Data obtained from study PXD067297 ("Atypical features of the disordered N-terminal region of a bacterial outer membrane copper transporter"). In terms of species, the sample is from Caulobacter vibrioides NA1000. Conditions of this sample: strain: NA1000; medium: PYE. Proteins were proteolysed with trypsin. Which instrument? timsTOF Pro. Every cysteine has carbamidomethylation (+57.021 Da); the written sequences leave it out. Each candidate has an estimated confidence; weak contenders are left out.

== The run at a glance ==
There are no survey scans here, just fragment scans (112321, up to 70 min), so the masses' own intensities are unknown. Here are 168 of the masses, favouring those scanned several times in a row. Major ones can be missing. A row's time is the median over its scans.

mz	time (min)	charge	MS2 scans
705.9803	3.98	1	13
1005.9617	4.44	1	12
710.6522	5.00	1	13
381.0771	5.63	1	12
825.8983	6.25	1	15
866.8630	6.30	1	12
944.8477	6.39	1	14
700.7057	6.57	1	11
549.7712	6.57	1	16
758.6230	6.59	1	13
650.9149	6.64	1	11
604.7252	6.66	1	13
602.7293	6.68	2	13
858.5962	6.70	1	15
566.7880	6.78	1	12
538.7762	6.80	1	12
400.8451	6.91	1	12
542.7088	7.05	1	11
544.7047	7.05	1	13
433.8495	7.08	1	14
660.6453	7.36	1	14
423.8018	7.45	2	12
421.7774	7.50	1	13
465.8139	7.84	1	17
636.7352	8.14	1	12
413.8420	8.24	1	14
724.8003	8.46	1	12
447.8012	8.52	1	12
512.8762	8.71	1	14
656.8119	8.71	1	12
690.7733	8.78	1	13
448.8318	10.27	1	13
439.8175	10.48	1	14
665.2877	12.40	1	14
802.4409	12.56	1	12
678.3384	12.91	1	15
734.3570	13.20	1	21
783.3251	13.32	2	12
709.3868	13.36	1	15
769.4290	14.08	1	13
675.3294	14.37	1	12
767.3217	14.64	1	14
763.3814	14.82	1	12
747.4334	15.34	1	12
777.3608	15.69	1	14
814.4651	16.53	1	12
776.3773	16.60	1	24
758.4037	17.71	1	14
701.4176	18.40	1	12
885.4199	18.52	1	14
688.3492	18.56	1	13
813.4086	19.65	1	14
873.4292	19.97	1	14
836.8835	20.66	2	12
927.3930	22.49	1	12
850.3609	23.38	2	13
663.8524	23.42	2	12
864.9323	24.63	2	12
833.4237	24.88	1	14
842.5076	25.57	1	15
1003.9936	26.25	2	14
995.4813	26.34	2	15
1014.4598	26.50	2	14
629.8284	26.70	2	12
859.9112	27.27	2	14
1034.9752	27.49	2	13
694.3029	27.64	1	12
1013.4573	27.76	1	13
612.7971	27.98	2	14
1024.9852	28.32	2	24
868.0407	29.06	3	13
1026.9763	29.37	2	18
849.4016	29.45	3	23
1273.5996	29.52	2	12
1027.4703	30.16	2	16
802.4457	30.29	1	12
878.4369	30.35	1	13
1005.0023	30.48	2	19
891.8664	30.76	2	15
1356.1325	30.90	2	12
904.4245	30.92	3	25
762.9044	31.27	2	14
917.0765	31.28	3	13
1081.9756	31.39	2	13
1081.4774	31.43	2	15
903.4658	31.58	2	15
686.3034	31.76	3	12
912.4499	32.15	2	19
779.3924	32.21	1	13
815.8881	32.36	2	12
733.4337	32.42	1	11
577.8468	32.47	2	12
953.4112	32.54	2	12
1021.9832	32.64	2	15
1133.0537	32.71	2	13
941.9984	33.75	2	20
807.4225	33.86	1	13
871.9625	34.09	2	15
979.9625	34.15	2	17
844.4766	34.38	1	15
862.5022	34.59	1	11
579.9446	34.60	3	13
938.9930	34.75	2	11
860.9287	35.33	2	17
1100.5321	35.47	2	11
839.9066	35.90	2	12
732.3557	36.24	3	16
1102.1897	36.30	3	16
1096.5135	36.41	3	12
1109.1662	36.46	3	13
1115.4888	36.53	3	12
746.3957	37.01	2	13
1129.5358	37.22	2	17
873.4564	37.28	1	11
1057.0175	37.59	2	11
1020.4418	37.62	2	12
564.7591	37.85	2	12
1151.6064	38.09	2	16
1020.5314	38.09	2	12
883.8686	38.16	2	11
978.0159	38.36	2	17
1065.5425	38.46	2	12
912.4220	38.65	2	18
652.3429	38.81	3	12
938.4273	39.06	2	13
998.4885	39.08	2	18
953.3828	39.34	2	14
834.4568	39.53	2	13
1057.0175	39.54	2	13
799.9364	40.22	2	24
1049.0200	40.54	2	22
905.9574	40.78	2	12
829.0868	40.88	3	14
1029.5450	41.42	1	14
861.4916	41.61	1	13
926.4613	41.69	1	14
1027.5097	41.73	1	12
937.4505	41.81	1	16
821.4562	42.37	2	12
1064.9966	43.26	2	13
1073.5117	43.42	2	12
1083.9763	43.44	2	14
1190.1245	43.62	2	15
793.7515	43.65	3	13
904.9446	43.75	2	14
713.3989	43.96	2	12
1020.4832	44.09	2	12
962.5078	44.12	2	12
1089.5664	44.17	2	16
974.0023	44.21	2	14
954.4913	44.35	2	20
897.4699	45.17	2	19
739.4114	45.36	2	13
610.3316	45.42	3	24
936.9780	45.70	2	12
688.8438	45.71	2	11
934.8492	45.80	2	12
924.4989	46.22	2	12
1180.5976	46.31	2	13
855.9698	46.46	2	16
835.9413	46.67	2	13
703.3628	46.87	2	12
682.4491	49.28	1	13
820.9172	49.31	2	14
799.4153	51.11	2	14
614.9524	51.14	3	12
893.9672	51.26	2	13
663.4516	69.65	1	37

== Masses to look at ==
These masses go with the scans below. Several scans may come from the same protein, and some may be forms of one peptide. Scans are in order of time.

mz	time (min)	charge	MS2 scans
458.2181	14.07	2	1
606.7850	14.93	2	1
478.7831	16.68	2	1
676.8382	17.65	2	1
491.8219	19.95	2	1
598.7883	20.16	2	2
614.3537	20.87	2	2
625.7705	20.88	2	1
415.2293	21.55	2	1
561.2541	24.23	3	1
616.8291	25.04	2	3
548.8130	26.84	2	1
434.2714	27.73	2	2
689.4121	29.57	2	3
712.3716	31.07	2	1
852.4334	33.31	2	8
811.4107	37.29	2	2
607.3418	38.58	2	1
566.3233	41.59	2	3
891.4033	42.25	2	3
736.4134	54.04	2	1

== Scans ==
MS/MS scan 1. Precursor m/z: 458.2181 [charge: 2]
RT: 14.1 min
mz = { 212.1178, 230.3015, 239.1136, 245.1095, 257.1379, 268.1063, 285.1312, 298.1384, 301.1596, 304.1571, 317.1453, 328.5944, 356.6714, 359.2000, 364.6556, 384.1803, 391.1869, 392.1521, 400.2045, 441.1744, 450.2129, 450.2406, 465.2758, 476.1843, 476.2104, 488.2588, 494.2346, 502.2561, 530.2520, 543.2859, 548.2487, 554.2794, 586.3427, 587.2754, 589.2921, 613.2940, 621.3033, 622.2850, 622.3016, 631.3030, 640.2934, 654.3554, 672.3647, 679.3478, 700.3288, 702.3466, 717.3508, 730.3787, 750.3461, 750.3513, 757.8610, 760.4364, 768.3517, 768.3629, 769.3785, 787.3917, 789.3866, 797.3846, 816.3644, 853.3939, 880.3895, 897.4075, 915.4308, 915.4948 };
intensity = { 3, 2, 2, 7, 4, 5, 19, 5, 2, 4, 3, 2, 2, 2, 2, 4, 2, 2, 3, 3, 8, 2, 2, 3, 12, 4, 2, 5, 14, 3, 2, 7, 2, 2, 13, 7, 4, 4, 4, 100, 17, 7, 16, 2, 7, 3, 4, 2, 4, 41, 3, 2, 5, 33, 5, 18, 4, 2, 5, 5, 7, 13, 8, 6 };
Proposed peptide: FHTERPE, probability 90%
Peak identities:
245.1095  y2
530.2520  y4
631.3030  y5
768.3629  y6
285.1312  b2
384.1803  y3-NH3
613.2940  y5-H2O
750.3513  y6-H2O
257.1379  a2
239.1136  internal HT

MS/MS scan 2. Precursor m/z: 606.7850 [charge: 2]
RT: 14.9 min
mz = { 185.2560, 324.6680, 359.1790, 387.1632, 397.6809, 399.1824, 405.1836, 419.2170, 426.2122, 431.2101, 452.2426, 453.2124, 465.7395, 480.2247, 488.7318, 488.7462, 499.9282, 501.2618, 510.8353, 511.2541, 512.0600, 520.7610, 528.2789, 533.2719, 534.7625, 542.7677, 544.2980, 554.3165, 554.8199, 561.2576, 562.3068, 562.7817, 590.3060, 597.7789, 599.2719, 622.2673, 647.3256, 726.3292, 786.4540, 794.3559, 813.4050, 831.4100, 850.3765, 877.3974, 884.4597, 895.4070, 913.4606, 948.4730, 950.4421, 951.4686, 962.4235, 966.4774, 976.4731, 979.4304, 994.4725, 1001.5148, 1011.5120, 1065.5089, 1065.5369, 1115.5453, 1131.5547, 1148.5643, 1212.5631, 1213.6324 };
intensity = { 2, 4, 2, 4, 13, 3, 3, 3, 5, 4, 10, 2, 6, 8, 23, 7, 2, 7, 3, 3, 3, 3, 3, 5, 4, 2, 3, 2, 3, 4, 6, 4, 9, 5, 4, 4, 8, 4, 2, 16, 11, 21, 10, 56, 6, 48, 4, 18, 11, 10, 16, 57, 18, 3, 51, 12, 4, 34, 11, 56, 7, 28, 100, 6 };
Proposed peptide: HLTTHGM(ox)TVAE, probability 99%
Peak identities:
419.2170  y4
962.4235  y9
590.3060  b5
647.3256  b6
794.3559  b7
397.6809  b7^2
895.4070  b8
994.4725  b9
1065.5089  b10
1011.5120  y10-CH4SO
831.4100  b8-CH4SO
877.3974  b8-H2O
976.4731  b9-H2O
488.7318  b9-H2O^2
1001.5148  b10-CH4SO
562.3068  a5
966.4774  a9
597.7789  precursor-H2O^2
1212.5631  precursor

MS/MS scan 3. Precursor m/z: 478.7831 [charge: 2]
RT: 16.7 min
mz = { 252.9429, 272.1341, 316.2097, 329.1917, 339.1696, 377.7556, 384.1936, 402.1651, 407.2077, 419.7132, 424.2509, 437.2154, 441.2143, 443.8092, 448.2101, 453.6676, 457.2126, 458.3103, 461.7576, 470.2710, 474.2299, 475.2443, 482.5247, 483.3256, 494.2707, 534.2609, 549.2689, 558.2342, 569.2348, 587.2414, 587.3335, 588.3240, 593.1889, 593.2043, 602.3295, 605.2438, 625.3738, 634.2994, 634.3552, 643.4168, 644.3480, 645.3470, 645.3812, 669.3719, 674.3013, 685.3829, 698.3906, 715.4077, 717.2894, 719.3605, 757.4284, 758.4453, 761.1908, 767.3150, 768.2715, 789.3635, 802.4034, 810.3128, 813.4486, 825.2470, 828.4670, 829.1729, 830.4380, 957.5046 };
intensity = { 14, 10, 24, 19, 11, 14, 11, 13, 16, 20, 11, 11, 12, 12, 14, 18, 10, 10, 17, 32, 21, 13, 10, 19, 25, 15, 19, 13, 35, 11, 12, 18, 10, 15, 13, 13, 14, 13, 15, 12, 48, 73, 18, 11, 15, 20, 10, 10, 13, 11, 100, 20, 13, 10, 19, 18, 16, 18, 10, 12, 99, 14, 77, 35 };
Proposed peptide: KALGLGQGGR, probability 99%
Peak identities:
587.3335  y6
644.3480  y7
757.4284  y8
828.4670  y9
483.3256  b5
272.1341  y3-NH3
457.2126  y5-NH3
470.2710  precursor-NH3^2

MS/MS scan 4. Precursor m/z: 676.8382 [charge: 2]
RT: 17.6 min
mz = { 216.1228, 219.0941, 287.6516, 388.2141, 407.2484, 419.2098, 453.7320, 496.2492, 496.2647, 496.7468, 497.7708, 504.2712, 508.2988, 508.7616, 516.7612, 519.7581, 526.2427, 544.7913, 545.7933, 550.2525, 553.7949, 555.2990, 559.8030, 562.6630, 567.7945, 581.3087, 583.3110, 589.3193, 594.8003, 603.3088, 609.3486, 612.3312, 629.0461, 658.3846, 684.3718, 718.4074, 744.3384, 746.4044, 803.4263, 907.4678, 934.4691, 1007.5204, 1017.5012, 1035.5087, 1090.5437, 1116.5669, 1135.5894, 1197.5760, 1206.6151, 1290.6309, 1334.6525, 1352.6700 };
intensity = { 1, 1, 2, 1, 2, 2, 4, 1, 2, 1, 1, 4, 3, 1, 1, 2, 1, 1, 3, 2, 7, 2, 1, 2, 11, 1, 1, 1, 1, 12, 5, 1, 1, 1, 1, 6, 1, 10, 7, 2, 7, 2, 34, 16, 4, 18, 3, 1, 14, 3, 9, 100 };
Relative to scan 2, this peptide measures about 140.11 Da heavier. Recurring here: scan 2's y4. Moved by the same mass: that scan's b7 to 934.4691 (b8 here), b8 to 1035.5087 (b9 here).
Proposed peptide: RHLTTHGMTVAE, probability 99%
Peak identities:
219.0941  y2
419.2098  y4
550.2525  y5
744.3384  y7
407.2484  b3
508.2988  b4
609.3486  b5
746.4044  b6
803.4263  b7
934.4691  b8
1035.5087  b9
567.7945  b10^2
603.3088  b11^2
1017.5012  b9-H2O
1116.5669  b10-H2O
594.8003  b11-NH3^2
718.4074  a6
1007.5204  a9
1352.6700  precursor

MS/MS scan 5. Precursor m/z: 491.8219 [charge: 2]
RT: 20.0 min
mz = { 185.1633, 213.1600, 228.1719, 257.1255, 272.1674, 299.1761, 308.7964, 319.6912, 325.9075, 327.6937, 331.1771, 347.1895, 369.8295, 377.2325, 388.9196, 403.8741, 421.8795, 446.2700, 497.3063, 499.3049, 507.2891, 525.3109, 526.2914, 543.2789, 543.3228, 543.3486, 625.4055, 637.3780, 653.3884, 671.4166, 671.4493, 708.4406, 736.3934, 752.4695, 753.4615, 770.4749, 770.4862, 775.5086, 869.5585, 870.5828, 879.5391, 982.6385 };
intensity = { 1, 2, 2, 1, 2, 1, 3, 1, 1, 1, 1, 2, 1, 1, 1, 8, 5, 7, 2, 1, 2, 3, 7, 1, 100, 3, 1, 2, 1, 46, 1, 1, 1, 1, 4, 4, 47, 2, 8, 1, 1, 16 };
Proposed peptide: IVVKPVTAR, probability 99%
Peak identities:
446.2700  y4
543.3228  y5
272.1674  y5^2
671.4166  y6
770.4862  y7
869.5585  y8
213.1600  b2
525.3109  y5-H2O
526.2914  y5-NH3
752.4695  y7-H2O
753.4615  y7-NH3
377.2325  y7-NH3^2
185.1633  a2
982.6385  precursor
228.1719  internal VK

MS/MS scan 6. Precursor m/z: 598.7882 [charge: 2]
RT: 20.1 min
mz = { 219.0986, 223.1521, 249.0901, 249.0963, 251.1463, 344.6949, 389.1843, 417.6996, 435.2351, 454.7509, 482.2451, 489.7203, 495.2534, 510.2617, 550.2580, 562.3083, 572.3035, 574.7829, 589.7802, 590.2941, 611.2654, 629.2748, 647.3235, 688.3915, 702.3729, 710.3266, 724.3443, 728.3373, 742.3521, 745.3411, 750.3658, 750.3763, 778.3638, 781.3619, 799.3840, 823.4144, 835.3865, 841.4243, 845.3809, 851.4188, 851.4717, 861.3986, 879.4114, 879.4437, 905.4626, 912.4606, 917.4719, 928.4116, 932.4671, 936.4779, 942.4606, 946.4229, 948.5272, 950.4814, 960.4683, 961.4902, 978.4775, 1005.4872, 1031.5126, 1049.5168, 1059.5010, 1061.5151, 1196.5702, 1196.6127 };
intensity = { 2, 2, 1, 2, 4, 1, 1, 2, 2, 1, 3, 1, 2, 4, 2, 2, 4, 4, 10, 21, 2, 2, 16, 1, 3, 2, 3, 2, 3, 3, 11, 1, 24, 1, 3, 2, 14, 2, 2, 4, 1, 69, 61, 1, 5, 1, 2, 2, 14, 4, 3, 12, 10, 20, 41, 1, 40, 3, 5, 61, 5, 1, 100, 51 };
Compared with scan 2, the neutral mass is about 15.99 Da lighter. Recurring here: that scan's b5 and b6. Shifted by that mass: scan 2's b7 to 778.3638, b8 to 879.4114, b9 to 978.4775, b10 to 1049.5168, y9 to 946.4229.
Proposed peptide: HLTTHGMTVAE, probability 99%
Peak identities:
219.0986  y2
550.2580  y5
845.3809  y8
946.4229  y9
1059.5010  y10
251.1463  b2
590.2941  b5
647.3235  b6
778.3638  b7
879.4114  b8
978.4775  b9
1049.5168  b10
928.4116  y9-H2O
435.2351  b4-H2O
861.3986  b8-H2O
960.4683  b9-H2O
1031.5126  b10-H2O
223.1521  a2
562.3083  a5
750.3658  a7
851.4188  a8
950.4814  a9
589.7802  precursor-H2O^2
1196.5702  precursor
389.1843  internal GMTV

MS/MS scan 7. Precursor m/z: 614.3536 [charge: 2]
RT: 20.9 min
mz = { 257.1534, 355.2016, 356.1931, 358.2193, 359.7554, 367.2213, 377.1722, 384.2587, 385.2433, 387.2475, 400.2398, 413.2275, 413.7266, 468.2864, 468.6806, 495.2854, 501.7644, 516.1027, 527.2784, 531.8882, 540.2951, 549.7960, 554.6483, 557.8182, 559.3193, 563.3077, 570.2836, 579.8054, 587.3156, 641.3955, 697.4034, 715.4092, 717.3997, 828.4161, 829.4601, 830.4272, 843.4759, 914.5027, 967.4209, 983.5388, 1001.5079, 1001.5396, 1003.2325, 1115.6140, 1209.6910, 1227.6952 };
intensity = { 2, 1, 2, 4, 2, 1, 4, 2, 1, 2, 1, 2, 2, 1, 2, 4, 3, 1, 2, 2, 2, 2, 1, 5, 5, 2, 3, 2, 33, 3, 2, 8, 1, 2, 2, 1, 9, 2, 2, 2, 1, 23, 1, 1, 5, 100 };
Proposed peptide: LLSAQKPLSDR, probability 99%
Peak identities:
377.1722  y3
587.3156  y5
715.4092  y6
843.4759  y7
914.5027  y8
1001.5396  y9
557.8182  y10^2
385.2433  b4
641.3955  b6
570.2836  y5-NH3
697.4034  y6-H2O
413.2275  y7-H2O^2
413.7266  y7-NH3^2
983.5388  y9-H2O
495.2854  b5-H2O

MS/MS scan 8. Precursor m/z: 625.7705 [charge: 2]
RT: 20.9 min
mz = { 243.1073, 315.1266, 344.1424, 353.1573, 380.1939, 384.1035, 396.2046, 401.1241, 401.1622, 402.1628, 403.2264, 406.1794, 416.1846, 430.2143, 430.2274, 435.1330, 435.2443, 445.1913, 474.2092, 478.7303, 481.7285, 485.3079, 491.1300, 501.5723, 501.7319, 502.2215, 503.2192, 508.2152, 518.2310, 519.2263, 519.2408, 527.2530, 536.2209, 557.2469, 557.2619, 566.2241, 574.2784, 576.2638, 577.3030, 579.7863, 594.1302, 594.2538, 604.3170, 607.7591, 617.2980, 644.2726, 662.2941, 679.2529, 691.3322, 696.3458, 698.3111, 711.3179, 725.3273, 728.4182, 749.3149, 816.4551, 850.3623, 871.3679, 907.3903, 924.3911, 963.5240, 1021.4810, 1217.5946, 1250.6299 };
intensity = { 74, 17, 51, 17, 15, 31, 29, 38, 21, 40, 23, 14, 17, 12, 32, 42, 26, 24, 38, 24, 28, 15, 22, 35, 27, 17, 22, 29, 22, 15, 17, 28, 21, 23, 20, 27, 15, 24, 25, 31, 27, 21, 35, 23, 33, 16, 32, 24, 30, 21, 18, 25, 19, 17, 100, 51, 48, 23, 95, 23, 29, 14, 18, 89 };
Proposed peptide: DDLGTSSGFQSH, probability 99%
Peak identities:
243.1073  y2
518.2310  y4
749.3149  y7
850.3623  y8
907.3903  y9
344.1424  b3
401.1622  b4
353.1573  y3-H2O
557.2469  y5-H2O
644.2726  y6-H2O
445.1913  y9-H2O^2
501.7319  y10-H2O^2
502.2215  y10-NH3^2

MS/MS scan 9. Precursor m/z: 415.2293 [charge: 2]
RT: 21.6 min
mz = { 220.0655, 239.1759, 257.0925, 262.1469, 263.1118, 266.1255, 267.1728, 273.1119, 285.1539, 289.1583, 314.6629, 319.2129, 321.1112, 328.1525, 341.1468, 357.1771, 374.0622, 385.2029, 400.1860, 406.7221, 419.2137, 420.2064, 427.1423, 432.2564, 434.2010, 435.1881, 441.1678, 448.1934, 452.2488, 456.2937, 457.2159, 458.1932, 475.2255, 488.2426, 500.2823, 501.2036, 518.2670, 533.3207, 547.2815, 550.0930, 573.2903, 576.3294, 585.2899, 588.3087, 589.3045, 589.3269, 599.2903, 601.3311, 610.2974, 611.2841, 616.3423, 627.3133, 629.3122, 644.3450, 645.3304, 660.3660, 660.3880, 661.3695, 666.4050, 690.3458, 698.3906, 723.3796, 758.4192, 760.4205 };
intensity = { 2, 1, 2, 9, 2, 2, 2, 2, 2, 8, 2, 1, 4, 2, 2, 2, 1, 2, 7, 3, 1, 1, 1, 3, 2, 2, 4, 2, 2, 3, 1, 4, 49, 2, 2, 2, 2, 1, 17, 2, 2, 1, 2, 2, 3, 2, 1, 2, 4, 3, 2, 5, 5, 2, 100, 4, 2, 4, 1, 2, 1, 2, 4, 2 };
Proposed peptide: ALGLGQ(deam)GGR, probability 95%
Peak identities:
289.1583  y3
475.2255  y5
588.3087  y6
645.3304  y7
758.4192  y8
357.1771  internal GLGQ(deam)

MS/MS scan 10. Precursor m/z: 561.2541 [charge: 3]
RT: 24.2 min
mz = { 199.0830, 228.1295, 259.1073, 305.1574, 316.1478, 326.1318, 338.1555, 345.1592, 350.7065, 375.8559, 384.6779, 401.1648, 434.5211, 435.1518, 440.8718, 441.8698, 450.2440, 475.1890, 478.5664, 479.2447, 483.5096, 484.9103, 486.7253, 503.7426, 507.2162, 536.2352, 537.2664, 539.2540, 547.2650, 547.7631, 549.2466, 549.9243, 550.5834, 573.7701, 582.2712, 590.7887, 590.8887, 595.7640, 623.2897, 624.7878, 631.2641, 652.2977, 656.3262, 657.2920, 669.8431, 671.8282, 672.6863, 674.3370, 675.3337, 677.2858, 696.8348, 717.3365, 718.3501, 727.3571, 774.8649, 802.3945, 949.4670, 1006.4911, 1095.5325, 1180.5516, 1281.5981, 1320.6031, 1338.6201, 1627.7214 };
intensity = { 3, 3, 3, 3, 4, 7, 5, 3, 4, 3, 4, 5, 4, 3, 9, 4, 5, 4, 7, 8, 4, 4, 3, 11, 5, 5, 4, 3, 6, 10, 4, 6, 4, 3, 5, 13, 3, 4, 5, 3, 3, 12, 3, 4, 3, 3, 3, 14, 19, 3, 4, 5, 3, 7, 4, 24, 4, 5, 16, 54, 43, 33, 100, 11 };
Against scan 8, this peptide measures about 431.21 Da heavier. Shared peaks include that scan's b4. Shifted by that mass: that scan's y2 to 674.3370 (y5 here), y7 to 1180.5516 (y10 here), y8 to 1281.5981 (y11 here), y9 to 1338.6201 (y12 here).
Proposed peptide: DDLGTSSGFQSHQFR, probability 99%
Peak identities:
450.2440  y3
674.3370  y5
802.3945  y6
949.4670  y7
1006.4911  y8
503.7426  y8^2
547.2650  y9^2
1180.5516  y10
590.7887  y10^2
1281.5981  y11
1338.6201  y12
401.1648  b4
305.1574  y2-NH3
656.3262  y5-H2O
582.2712  y10-NH3^2
1320.6031  y12-H2O
717.3365  y13-H2O^2
774.8649  y14-H2O^2
326.1318  b3-H2O
316.1478  a3

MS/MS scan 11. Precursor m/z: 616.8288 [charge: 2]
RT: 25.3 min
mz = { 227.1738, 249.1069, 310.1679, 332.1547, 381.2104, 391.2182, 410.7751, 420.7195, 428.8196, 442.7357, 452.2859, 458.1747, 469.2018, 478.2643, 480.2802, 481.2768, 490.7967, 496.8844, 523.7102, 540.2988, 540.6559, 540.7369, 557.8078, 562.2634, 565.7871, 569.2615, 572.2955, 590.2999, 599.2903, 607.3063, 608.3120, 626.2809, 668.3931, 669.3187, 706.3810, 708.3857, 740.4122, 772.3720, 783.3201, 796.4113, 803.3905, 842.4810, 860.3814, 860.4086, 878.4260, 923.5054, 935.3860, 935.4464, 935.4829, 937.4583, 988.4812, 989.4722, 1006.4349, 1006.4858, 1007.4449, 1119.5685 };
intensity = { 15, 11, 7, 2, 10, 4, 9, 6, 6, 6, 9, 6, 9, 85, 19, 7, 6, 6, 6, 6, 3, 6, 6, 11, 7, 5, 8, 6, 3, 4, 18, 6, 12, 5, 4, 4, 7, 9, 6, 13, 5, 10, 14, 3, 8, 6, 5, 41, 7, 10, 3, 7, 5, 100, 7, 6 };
Proposed peptide: LIAGGDVEPAYK, probability 99%
Peak identities:
381.2104  y3
478.2643  y4
607.3063  y5
706.3810  y6
878.4260  y8
935.4464  y9
1006.4858  y10
1119.5685  y11
227.1738  b2
803.3905  y7-H2O
860.4086  y8-H2O
988.4812  y10-H2O
989.4722  y10-NH3
608.3120  precursor-NH3^2

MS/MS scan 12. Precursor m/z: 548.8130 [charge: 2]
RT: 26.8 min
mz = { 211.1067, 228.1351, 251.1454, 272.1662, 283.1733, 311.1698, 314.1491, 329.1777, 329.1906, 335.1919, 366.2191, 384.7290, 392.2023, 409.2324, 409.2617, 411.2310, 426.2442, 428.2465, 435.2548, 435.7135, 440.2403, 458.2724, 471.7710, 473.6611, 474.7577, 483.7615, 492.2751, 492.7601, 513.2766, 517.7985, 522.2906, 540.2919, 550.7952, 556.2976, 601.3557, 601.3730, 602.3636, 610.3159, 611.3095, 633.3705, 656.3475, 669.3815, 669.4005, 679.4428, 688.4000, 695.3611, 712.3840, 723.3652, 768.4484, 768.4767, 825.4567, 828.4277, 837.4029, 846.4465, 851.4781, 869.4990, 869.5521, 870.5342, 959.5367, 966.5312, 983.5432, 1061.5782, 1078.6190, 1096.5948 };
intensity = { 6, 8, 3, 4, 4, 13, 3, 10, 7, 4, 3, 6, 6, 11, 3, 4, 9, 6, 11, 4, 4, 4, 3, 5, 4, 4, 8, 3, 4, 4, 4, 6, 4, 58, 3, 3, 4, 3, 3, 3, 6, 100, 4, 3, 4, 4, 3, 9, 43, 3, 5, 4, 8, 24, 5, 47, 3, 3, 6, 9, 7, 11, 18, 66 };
Proposed peptide: INTVIFHPR, probability 99%
Peak identities:
409.2324  y3
556.2976  y4
669.3815  y5
335.1919  y5^2
768.4484  y6
384.7290  y6^2
869.4990  y7
435.2548  y7^2
983.5432  y8
492.2751  y8^2
228.1351  b2
329.1777  b3
428.2465  b4
688.4000  b6
825.4567  b7
392.2023  y3-NH3
851.4781  y7-H2O
426.2442  y7-H2O^2
966.5312  y8-NH3
483.7615  y8-NH3^2
211.1067  b2-NH3
311.1698  b3-H2O
411.2310  b4-NH3

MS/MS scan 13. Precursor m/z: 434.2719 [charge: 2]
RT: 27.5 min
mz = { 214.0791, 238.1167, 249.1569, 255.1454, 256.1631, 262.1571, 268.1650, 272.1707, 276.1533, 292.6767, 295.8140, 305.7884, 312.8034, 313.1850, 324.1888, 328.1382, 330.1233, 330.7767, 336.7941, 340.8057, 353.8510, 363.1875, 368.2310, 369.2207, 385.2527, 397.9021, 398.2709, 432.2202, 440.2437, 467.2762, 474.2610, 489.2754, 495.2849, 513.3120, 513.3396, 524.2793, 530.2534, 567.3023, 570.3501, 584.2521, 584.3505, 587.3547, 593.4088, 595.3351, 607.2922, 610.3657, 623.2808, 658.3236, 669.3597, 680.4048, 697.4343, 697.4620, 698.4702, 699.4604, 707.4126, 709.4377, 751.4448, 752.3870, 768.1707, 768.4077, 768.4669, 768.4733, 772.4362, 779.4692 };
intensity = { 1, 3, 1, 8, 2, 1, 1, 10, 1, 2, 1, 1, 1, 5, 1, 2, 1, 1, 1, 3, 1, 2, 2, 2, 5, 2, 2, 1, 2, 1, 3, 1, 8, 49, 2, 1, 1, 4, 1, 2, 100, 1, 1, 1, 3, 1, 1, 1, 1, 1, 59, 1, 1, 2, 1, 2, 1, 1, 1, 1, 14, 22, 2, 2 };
Proposed peptide: VAIAQLPR, probability 99%
Peak identities:
272.1707  y2
385.2527  y3
513.3120  y4
584.3505  y5
292.6767  y5^2
697.4343  y6
768.4733  y7
255.1454  y2-NH3
368.2310  y3-NH3
680.4048  y6-NH3
751.4448  y7-NH3
256.1631  internal AIA
313.1850  internal IAQ

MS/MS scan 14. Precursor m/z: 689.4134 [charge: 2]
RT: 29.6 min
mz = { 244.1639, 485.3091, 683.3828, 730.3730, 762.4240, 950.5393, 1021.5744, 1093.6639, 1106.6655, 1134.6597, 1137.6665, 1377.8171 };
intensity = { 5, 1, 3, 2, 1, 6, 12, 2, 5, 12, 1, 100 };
Proposed peptide: RIVANLAPADLPK, probability 60%; something unlisted, probability 40%
Peak identities:
244.1639  y2
1021.5744  b10
1134.6597  b11
1106.6655  a11
1377.8171  precursor

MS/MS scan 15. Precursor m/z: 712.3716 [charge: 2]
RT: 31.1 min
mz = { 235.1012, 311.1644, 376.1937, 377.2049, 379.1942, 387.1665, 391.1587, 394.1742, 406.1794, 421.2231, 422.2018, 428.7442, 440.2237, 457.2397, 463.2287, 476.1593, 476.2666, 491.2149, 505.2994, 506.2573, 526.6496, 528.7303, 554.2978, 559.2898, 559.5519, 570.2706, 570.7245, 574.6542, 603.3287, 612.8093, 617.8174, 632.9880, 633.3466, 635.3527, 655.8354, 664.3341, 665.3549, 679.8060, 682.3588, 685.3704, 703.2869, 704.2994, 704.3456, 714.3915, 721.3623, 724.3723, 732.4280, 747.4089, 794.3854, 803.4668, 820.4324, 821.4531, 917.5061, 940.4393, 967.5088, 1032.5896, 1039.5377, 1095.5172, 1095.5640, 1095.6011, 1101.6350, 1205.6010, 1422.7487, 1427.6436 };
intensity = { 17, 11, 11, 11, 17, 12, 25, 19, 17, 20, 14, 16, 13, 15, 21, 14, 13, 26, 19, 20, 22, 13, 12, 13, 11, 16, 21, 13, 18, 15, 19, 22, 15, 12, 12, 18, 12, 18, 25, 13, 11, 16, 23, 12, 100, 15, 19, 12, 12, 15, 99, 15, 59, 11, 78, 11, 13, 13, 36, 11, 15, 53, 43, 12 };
Proposed peptide: LSQGAFVGSTVAMR, probability 99%
Peak identities:
476.2666  y4
664.3341  y6
721.3623  y7
820.4324  y8
967.5088  y9
1095.5640  y11
655.8354  y13^2
457.2397  b5
704.3456  y7-NH3
1205.6010  y12-H2O
685.3704  b7-H2O

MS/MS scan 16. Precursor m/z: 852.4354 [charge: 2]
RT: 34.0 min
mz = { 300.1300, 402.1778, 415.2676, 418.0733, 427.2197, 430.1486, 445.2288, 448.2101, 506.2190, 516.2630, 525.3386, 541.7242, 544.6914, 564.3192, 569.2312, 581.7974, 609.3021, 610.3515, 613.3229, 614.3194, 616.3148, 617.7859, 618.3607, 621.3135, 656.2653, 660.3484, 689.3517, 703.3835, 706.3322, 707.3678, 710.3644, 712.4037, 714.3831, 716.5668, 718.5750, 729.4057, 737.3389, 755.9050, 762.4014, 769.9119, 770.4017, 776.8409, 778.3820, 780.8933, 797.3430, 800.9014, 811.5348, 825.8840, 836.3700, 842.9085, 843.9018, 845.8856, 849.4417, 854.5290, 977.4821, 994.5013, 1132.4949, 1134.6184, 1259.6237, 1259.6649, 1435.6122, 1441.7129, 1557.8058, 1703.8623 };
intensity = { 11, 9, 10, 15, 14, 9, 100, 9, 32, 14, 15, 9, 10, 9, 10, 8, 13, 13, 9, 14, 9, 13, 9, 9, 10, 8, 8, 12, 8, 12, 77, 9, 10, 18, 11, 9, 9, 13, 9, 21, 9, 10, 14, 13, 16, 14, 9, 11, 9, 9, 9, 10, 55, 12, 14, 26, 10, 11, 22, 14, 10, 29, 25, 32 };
Proposed peptide: ATHDALAGIGSPPAPTVE, probability 85%; something unlisted, probability 15%
Peak identities:
445.2288  y4
516.2630  y5
613.3229  y6
710.3644  y7
609.3021  b6
994.5013  b11
1259.6237  b14
427.2197  y4-H2O
621.3135  b14-H2O^2
769.9119  b17-H2O^2
1703.8623  precursor

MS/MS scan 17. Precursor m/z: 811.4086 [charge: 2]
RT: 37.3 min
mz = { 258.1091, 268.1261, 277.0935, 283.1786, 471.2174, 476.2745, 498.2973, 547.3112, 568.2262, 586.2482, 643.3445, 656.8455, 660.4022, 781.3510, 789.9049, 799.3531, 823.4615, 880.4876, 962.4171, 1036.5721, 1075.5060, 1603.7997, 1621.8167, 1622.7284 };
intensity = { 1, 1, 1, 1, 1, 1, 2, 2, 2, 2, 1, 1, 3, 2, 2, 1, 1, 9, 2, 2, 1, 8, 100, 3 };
Proposed peptide: PGTGGTDGVGYLASTLR, probability 90%
Peak identities:
476.2745  y4
547.3112  y5
660.4022  y6
823.4615  y7
880.4876  y8
1036.5721  y10
471.2174  b6
586.2482  b7
799.3531  b10
962.4171  b11
1075.5060  b12
568.2262  b7-H2O
781.3510  b10-H2O
1621.8167  precursor

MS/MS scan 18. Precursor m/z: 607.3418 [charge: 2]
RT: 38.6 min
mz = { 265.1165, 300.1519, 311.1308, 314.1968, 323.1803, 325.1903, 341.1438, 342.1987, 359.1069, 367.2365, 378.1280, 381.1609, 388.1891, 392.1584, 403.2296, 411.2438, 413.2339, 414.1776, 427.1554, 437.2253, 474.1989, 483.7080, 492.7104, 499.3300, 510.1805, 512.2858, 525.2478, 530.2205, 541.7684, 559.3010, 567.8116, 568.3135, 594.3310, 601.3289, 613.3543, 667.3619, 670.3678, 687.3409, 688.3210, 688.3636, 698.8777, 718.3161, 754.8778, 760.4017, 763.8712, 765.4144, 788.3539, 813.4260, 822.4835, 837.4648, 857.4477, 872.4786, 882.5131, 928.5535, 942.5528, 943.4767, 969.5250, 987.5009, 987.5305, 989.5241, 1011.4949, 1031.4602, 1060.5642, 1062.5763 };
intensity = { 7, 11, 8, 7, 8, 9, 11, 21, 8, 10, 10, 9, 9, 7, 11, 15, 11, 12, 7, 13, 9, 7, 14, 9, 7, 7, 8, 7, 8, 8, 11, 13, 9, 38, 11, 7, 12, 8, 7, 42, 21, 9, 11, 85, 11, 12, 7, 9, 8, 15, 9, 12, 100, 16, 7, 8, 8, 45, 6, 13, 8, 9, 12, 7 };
Proposed peptide: LLDLASPTLDR, probability 99%
Peak identities:
403.2296  y3
601.3289  y5
688.3636  y6
872.4786  y8
987.5009  y9
342.1987  b3
613.3543  b6

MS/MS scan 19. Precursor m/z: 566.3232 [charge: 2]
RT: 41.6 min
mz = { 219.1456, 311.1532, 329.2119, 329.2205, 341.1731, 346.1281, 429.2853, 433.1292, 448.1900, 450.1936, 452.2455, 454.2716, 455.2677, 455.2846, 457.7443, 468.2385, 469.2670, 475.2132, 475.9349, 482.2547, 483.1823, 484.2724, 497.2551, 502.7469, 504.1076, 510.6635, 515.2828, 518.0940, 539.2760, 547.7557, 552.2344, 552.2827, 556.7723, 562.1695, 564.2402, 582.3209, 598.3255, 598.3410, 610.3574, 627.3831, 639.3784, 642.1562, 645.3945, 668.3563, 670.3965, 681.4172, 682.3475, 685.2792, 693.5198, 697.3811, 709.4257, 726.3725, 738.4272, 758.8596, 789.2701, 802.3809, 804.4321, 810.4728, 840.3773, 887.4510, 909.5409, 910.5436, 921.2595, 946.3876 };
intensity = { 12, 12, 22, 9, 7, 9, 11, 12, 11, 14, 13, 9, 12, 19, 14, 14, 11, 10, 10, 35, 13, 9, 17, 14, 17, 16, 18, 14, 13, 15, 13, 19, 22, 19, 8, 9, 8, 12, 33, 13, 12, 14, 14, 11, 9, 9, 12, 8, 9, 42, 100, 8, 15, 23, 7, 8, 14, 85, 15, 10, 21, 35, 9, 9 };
Proposed peptide: TVKPGDVLVFG, probability 95%
Peak identities:
329.2205  b3
598.3255  b6
697.3811  b7
810.4728  b8
909.5409  b9
455.2677  b9^2
457.7443  y9-NH3^2

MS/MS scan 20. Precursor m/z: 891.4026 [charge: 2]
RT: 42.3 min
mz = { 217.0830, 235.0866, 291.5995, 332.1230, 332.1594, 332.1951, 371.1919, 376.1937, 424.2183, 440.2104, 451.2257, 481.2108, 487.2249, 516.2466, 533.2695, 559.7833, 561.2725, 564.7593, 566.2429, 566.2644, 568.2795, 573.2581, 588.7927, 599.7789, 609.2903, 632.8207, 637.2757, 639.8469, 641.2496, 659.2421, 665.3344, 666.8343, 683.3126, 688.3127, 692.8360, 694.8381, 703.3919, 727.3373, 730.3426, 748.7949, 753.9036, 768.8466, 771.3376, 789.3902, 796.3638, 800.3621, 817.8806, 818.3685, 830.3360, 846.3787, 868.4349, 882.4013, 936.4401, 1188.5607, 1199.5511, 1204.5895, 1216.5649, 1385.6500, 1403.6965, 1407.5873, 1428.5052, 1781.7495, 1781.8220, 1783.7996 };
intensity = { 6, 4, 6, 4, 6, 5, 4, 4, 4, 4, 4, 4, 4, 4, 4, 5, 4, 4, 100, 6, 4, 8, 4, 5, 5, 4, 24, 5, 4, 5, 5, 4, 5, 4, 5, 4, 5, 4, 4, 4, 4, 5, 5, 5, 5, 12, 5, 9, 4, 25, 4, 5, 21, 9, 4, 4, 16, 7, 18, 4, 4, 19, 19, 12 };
Proposed peptide: WGLPNDYPTTAPAYSE, probability 90%
Peak identities:
566.2429  y5
637.2757  y6
936.4401  y9
568.2795  b5
683.3126  b6
846.3787  b7
1216.5649  b11
217.0830  y2-H2O
1407.5873  y13-H2O
1199.5511  b11-NH3
1188.5607  a11
882.4013  precursor-H2O^2
332.1594  internal PAY
371.1919  internal PTTA
440.2104  internal LPND

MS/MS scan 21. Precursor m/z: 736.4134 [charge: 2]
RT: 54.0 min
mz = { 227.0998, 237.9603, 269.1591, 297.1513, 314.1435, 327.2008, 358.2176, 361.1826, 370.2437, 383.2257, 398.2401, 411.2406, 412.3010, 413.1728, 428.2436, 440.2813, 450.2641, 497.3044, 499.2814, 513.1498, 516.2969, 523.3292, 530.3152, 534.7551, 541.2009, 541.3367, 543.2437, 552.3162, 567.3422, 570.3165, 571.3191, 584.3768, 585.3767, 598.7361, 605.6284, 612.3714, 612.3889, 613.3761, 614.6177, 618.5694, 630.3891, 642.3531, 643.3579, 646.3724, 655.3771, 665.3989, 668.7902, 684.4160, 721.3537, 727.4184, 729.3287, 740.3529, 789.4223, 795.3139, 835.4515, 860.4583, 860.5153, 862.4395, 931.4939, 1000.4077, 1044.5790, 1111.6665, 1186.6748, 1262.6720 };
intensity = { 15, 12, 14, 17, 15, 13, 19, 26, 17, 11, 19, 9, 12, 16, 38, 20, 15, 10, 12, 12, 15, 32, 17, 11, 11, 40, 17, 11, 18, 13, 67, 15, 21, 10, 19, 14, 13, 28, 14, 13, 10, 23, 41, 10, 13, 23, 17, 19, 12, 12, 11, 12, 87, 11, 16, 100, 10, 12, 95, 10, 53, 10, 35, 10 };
Proposed peptide: TALAALAAFAPIEGR, probability 99%
Peak identities:
361.1826  y3
571.3191  y5
642.3531  y6
789.4223  y7
860.4583  y8
931.4939  y9
1044.5790  y10
1186.6748  y12
428.2436  b5
541.3367  b6
612.3714  b7
1111.6665  b12
523.3292  b6-H2O
665.3989  b8-H2O
584.3768  a7
727.4184  precursor-H2O^2
327.2008  internal ALAA

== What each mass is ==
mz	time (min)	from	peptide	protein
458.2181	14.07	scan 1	FHTERPE	kynA
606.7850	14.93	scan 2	HLTTHGM(ox)TVAE	mucR1
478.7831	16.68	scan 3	KALGLGQGGR	mucR1
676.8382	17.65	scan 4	RHLTTHGMTVAE	mucR1
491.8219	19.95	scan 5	IVVKPVTAR	cleC
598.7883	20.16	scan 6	HLTTHGMTVAE	mucR1
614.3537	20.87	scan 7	LLSAQKPLSDR	kynA
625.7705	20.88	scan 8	DDLGTSSGFQSH	kynA
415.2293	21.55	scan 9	ALGLGQ(deam)GGR	mucR1
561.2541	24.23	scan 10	DDLGTSSGFQSHQFR	kynA
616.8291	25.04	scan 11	LIAGGDVEPAYK	kynA
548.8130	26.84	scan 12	INTVIFHPR	cleC
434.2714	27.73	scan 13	VAIAQLPR	kynA
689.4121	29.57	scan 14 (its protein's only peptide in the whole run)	RIVANLAPADLPK (uncertain)	chlI, if the peptide is right (rests on one peptide)
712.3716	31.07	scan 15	LSQGAFVGSTVAMR	Uncharacterized protein (A0A0H3C7N4)
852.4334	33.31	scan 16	ATHDALAGIGSPPAPTVE	mucR1
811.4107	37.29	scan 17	PGTGGTDGVGYLASTLR	kynA
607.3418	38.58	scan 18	LLDLASPTLDR	Ferritin-like domain protein (A0A0H3CAC8)
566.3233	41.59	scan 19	TVKPGDVLVFG	Heat shock protein 15 (A0A0H3C624)
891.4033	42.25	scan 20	WGLPNDYPTTAPAYSE	mucR1
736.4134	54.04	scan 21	TALAALAAFAPIEGR	murF

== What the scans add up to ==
- Scans 1, 7, 8, 10, 11, 13 and 17: 7 peptides of Tryptophan 2,3-dioxygenase (kynA, Q9A4E8). These scans cover residues 16-26, 56-67, 99-113, 129-135, 152-159 and 233-249 of its 263 residues.
- Scans 2, 3, 4, 6, 9, 16 and 20: 6 peptides of ROS/MUCR transcriptional regulator MucR1 (mucR1, A0A0H3C569). These scans cover residues 35-52, 85-96, 101-116 and 123-132 of its 142 residues.
- Scans 5 and 12: 2 peptides of Single domain receiver protein CleC (cleC, A0A0H3CBT5). These scans cover residues 110-118 and 124-132 of its 172 residues.